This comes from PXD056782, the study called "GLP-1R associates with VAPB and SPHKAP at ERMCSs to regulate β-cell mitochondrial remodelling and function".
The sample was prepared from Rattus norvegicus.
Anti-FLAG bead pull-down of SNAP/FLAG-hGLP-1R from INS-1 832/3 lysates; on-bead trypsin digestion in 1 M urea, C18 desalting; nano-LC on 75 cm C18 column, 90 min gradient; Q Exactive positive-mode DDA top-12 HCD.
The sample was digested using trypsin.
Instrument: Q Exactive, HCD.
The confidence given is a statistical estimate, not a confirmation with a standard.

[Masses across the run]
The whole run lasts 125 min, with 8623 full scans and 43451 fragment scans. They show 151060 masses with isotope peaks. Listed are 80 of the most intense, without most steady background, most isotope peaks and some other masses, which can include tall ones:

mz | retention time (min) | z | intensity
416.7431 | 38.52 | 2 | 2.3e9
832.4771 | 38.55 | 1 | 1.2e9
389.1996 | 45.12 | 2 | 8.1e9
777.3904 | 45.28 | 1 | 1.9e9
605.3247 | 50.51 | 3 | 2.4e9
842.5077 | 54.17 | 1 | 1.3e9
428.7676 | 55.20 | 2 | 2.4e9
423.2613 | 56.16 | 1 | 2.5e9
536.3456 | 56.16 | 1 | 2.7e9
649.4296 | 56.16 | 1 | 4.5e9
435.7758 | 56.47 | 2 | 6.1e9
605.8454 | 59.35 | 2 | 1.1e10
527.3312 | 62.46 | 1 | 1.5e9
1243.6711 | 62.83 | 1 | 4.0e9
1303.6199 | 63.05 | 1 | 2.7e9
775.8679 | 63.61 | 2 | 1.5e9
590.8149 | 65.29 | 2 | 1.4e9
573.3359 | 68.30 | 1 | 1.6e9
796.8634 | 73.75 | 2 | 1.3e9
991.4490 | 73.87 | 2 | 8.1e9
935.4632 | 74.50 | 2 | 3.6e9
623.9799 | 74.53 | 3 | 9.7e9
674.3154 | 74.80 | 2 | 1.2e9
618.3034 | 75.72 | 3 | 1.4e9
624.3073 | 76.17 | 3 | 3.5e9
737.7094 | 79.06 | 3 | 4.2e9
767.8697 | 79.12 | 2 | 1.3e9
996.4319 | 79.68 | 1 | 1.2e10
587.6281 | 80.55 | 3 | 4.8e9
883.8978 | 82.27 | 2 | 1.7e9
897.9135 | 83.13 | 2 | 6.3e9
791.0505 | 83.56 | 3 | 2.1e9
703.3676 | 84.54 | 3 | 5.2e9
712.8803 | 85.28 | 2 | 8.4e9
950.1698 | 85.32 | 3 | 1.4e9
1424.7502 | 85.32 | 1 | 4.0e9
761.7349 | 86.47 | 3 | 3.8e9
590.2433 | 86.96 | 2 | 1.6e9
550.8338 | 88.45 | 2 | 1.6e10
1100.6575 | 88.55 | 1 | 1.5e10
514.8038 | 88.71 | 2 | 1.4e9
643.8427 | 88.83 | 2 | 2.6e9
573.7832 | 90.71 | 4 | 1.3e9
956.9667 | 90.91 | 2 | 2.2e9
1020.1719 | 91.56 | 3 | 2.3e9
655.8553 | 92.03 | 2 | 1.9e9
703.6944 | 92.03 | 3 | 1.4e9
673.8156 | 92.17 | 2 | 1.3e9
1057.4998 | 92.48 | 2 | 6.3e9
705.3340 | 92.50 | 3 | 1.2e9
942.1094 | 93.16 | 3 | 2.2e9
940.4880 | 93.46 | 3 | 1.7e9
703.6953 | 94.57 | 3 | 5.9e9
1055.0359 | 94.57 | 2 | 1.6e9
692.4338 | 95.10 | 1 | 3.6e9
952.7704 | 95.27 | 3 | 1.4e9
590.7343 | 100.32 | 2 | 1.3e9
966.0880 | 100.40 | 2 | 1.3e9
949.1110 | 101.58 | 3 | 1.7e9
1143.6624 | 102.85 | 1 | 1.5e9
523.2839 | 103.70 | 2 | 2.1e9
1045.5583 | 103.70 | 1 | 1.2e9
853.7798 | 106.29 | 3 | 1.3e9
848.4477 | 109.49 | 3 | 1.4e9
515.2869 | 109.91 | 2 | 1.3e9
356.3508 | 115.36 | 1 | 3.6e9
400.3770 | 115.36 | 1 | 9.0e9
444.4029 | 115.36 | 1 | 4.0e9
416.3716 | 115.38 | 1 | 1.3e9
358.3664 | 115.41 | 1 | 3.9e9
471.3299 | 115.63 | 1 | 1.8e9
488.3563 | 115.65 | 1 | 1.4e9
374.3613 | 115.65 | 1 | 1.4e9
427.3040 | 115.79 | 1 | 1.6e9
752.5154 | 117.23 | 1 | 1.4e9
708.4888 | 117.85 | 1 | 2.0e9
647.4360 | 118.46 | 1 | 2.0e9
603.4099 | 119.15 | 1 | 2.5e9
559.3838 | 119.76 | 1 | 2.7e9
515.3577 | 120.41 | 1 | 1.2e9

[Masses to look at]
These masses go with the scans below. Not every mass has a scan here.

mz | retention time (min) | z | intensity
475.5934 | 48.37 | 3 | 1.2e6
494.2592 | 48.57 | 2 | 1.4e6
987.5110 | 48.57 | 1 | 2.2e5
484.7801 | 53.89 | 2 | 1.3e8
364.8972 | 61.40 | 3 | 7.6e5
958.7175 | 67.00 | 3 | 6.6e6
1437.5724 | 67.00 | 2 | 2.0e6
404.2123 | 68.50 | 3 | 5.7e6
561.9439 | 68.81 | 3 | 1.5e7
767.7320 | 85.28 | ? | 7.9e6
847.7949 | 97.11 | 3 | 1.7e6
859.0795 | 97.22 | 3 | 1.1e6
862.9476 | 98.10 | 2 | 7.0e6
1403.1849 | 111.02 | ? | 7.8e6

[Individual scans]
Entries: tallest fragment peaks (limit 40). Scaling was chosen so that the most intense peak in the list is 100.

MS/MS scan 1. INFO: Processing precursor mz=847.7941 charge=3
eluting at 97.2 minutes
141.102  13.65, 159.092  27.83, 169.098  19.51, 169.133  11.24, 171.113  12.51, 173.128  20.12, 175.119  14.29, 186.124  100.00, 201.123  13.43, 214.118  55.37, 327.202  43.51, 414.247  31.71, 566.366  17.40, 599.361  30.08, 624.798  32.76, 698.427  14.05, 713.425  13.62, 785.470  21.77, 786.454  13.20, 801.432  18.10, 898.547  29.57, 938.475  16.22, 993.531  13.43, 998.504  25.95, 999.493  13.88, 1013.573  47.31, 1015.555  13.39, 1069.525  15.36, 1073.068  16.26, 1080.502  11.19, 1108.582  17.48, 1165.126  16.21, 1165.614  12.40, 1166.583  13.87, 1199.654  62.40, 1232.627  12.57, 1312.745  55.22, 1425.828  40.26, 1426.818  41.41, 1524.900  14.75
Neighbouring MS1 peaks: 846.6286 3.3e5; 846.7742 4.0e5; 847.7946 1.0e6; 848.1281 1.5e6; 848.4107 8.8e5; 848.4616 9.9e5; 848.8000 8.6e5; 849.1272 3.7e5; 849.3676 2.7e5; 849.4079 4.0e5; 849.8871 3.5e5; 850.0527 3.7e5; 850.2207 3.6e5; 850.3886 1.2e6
Fragment annotation: y_1 = 175.119; y_4 = 414.247; y_6 = 599.361; y_7 = 698.427; y_8 = 785.470; y_9 = 898.547; y_10 = 1013.573; y_11 = 1199.654; y_12 = 1312.745; y_13 = 1425.828; y_13++ = 713.425; y_14 = 1524.900; y_19++ = 993.531; b_2 = 214.118; b_3 = 327.202; b_11-H2O = 999.493; a_2 = 186.124; PA-CO internal = 141.102; PA internal = 169.098; TV-CO internal = 173.128; TV internal = 201.123; imm. W = 159.092
Likeliest peptide: NVLASASADSTVILWDLSVGKPAAR (very strong)

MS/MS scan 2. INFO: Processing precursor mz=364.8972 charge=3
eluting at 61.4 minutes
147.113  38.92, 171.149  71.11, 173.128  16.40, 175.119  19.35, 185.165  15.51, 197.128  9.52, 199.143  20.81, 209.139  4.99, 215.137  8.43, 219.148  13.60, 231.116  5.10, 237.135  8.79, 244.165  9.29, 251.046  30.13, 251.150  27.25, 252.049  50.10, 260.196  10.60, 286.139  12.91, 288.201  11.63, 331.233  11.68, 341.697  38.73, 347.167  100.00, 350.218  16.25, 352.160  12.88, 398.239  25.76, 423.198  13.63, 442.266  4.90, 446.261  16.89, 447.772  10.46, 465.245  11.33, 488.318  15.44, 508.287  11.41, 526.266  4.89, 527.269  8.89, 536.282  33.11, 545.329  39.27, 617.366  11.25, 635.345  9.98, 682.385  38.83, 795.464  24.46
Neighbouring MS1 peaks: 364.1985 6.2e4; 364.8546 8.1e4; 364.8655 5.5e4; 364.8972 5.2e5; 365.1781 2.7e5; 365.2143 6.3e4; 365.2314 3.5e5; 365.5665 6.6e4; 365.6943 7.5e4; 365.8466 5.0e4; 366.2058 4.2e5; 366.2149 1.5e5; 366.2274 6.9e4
Fragment annotation: y_1 = 147.113; y_2 = 260.196; y_3 = 331.233; y_4 = 446.261; y_5 = 545.329; y_6 = 682.385; y_6++ = 341.697; y_7 = 795.464; y_7++ = 398.239; y_8++ = 447.772; b_2 = 199.143; a_2 = 171.149; HV-CO internal = 209.139; HV internal = 237.135; LH internal = 251.150; VDA internal = 286.139; VLH internal = 350.218; HVD internal = 352.160; HVDA internal = 423.198; LHVD internal = 465.245
Likeliest peptide: VVVLHVDALK (very strong)

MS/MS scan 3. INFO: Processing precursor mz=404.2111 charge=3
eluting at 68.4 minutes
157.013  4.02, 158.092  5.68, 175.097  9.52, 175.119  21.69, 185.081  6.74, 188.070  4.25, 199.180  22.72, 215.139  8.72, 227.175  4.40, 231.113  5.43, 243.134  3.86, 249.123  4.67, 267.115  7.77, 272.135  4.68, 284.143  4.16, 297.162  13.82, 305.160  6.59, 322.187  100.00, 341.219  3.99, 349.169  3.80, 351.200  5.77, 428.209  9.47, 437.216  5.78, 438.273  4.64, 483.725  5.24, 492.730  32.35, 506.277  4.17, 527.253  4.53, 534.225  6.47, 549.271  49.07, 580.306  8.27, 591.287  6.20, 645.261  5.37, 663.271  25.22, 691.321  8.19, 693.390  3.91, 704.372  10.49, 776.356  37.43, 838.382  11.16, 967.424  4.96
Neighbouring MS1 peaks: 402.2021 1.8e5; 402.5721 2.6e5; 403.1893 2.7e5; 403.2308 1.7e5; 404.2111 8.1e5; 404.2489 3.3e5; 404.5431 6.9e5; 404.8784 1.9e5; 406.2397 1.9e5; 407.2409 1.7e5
Fragment annotation: y_1 = 175.119; y_2 = 322.187; y_3 = 437.216; y_4++ = 297.162; y_6++ = 428.209; y_7++ = 492.730; y_8++ = 549.271; b_2 = 227.175; y_1-NH3 = 158.092; y_2-NH3 = 305.160; y_5-NH3 = 691.321; y_6-NH3 = 838.382; y_7-NH3 = 967.424; y_7-H2O++ = 483.725; a_2 = 199.180; LE-CO internal = 215.139; LE internal = 243.134; DR internal = 272.135
Likeliest peptide: ILEFDRDFR (very strong)

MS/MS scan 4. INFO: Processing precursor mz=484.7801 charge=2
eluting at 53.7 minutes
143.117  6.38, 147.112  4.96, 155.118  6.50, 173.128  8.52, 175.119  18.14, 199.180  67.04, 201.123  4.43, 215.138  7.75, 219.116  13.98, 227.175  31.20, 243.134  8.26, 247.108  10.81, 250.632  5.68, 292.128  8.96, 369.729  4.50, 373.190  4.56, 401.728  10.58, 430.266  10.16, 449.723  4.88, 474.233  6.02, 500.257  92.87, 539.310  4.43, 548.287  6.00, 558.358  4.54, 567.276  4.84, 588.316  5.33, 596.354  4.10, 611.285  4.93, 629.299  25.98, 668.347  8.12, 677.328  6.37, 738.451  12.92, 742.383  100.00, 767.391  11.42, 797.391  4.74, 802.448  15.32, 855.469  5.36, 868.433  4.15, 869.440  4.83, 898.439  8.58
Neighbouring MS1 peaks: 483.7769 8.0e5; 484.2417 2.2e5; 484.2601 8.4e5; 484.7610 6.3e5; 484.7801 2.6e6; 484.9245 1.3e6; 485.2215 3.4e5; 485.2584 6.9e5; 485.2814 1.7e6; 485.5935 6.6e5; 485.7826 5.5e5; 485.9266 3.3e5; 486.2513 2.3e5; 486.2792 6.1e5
Fragment annotation: y_1 = 175.119; y_4 = 500.257; y_4++ = 250.632; y_6 = 742.383; y_7 = 855.469; b_2 = 227.175; a_2 = 199.180; IE-CO internal = 215.138; IE internal = 243.134
Likeliest peptide: IIELPNNR (weak) / IILEPNNR (very weak) / LLLDPGQGR (very weak)

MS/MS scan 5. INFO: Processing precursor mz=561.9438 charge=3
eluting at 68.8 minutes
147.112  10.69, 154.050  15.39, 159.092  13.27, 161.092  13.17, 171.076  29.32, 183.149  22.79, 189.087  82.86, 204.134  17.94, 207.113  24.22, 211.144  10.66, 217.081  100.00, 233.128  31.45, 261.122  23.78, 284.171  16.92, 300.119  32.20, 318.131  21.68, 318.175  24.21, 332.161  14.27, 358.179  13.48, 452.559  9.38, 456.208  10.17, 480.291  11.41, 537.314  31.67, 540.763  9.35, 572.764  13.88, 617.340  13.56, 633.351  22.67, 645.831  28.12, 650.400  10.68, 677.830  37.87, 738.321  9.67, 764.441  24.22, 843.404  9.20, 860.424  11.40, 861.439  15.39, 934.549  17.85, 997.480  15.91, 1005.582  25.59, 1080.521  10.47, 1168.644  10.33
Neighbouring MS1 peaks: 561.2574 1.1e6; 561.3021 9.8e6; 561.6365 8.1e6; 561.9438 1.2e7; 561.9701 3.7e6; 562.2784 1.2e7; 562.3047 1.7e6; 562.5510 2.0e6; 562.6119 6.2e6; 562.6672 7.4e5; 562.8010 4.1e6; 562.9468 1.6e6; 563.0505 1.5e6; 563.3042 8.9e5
Fragment annotation: y_1 = 147.112; y_2 = 204.134; y_3 = 318.175; y_5 = 617.340; y_7 = 860.424; y_8 = 997.480; y_9++ = 572.764; y_11++ = 677.830; b_2 = 217.081; y_7-NH3 = 843.404; y_9-CH4SO = 1080.521; y_9-CH4SO++ = 540.763; y_11-CH4SO++ = 645.831; a_2 = 189.087; LP-CO internal = 183.149; LP internal = 211.144; PIM(ox) internal = 358.179; PIM(ox)HQD internal = 738.321; imm. W = 159.092
Likeliest peptide: SELPIM(ox)HQDWLNGK (very strong)

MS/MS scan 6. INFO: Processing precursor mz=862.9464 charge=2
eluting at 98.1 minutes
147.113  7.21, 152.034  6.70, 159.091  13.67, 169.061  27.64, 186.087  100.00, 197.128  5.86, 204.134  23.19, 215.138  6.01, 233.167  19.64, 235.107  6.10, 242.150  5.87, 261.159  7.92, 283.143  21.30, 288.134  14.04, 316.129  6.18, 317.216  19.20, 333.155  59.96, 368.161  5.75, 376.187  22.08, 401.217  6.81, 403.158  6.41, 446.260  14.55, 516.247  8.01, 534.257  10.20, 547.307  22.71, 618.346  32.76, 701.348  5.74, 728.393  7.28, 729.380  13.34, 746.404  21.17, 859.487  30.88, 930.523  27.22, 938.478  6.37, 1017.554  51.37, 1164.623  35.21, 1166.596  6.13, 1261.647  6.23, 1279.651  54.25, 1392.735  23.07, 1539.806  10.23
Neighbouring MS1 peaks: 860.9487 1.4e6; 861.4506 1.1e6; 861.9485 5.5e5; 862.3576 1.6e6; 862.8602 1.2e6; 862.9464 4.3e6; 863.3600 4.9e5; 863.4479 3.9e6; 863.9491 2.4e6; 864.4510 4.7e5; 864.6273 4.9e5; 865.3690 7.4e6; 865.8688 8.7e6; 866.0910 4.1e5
Fragment annotation: y_1 = 147.113; y_2 = 204.134; y_3 = 317.216; y_4 = 446.260; y_5 = 547.307; y_6 = 618.346; y_7 = 746.404; y_8 = 859.487; y_9 = 930.523; y_10 = 1017.554; y_11 = 1164.623; y_13 = 1392.735; y_14 = 1539.806; b_2 = 186.087; b_3 = 333.155; y_7-H2O = 728.393; y_7-NH3 = 729.380; y_12-H2O = 1261.647; b_2-NH3 = 169.061; b_3-NH3 = 316.129; FS internal = 235.107; LQ internal = 242.150; FL internal = 261.159; FLD internal = 376.187
Likeliest peptide: GQFLDFSALQATELGK (very strong)

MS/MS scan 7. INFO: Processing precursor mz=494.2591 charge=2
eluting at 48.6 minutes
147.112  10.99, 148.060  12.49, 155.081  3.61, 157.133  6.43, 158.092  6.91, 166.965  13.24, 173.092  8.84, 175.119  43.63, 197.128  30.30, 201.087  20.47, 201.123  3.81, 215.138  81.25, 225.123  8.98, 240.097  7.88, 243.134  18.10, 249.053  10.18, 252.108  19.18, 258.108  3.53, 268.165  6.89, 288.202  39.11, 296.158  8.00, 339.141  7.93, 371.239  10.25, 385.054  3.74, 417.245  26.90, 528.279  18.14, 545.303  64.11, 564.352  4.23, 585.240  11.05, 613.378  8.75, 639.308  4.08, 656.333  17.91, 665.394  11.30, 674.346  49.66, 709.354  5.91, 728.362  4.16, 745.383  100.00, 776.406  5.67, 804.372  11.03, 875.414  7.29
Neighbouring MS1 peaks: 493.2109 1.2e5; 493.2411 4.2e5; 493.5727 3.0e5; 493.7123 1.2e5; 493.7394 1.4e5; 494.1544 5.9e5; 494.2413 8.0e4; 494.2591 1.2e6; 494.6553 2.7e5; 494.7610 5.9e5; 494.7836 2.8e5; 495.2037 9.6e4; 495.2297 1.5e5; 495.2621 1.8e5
Fragment annotation: y_1 = 175.119; y_2 = 288.202; y_3 = 417.245; y_4 = 545.303; y_5 = 674.346; y_6 = 745.383; b_2 = 243.134; y_1-NH3 = 158.092; y_4-NH3 = 528.279; y_5-H2O = 656.333; y_6-NH3 = 728.362; b_2-H2O = 225.123; b_3-H2O = 296.158; a_2 = 215.138; AE-CO internal = 173.092; AE internal = 201.087; EQ-H2O internal = 240.097; EQ internal = 258.108
Likeliest peptide: ELAEQELR (very strong)

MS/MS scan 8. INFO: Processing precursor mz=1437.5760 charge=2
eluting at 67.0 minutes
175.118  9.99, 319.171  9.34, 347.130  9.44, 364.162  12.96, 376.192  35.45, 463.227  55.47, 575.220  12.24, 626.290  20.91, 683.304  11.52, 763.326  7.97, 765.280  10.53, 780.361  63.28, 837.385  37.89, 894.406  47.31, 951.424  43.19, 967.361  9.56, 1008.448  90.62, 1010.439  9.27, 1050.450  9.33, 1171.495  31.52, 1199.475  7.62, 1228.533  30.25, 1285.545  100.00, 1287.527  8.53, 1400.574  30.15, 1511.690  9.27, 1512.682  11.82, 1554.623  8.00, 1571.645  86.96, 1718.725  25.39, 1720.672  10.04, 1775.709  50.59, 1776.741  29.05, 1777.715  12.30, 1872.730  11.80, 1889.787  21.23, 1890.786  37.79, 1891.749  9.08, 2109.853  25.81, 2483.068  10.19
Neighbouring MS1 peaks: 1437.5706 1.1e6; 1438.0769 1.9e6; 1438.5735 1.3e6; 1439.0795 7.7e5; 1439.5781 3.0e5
Fragment annotation: y_1 = 175.118; y_3 = 319.171; y_4 = 376.192; y_5 = 463.227; y_6 = 626.290; y_7 = 683.304; y_8 = 780.361; y_9 = 837.385; y_10 = 894.406; y_11 = 951.424; y_12 = 1008.448; y_13 = 1171.495; y_14 = 1228.533; y_15 = 1285.545; y_16 = 1400.574; y_18 = 1571.645; y_19 = 1718.725; y_20 = 1775.709; y_21 = 1889.787; y_23 = 2109.853; b_10 = 765.280; y_8-NH3 = 763.326; y_18-NH3 = 1554.623; y_21-NH3 = 1872.730; b_8-H2O = 575.220; b_12-H2O = 967.361; y_21 iso1 = 1890.786
Likeliest peptide: GGGGYGGSGDGYNGFGNDGGYGGGGPGYSGGSR (very strong)

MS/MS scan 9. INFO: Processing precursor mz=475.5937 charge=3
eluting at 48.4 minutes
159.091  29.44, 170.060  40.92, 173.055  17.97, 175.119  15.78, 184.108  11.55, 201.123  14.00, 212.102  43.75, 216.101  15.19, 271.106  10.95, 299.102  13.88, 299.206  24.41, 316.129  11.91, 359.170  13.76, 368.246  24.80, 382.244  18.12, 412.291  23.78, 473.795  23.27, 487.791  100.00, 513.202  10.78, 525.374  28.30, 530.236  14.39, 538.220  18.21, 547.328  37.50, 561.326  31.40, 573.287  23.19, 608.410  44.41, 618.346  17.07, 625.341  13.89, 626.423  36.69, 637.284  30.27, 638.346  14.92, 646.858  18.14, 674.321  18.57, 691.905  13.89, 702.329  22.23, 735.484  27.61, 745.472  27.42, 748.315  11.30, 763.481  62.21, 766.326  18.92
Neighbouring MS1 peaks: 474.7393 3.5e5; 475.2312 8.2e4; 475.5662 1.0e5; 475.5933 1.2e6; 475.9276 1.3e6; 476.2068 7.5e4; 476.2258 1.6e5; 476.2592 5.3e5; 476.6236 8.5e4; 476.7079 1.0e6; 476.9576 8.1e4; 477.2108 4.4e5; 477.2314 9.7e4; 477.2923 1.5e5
Fragment annotation: none made
Likeliest peptide: no peptide assigned

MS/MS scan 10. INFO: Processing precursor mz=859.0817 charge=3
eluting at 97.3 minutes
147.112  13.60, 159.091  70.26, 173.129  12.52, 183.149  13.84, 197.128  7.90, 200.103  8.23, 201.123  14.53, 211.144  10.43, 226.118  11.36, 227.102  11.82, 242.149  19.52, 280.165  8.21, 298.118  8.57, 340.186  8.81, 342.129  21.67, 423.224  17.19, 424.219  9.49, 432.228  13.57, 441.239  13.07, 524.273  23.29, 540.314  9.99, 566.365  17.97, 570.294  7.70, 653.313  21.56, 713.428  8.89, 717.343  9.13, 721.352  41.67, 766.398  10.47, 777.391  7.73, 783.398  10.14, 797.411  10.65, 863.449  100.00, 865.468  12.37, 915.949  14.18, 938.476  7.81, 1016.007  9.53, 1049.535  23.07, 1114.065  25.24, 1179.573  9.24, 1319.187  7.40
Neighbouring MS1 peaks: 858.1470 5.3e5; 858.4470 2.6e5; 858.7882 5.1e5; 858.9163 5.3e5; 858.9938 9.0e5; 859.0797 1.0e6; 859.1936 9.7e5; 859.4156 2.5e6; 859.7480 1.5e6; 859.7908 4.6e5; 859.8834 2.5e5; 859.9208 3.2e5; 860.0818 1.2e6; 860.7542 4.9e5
Fragment annotation: y_1 = 147.112; y_3 = 423.224; y_4 = 524.273; y_5 = 653.313; y_6 = 766.398; y_7 = 863.449; y_7++ = 432.228; y_8 = 1049.535; b_2 = 242.149; b_4 = 441.239; b_5 = 540.314; b_7 = 797.411; b_4-NH3 = 424.219; PL-CO internal = 183.149; QA internal = 200.103; PL internal = 211.144; PLE internal = 340.186; PLETFE internal = 717.343; imm. W = 159.091
Likeliest peptide: LQAQVQELEENDEWPLETFEK (very strong)

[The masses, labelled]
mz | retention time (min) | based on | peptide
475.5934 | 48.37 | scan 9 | unknown
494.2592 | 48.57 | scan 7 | ELAEQELR
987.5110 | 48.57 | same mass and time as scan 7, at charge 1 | ELAEQELR
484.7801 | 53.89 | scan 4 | IIELPNNR (uncertain)
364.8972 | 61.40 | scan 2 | VVVLHVDALK
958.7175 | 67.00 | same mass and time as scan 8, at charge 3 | GGGGYGGSGDGYNGFGNDGGYGGGGPGYSGGSR
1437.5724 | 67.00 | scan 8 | GGGGYGGSGDGYNGFGNDGGYGGGGPGYSGGSR
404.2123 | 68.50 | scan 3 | ILEFDRDFR
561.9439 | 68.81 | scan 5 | SELPIM(ox)HQDWLNGK
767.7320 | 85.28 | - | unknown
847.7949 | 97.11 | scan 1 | NVLASASADSTVILWDLSVGKPAAR
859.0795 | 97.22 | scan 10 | LQAQVQELEENDEWPLETFEK
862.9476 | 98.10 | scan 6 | GQFLDFSALQATELGK
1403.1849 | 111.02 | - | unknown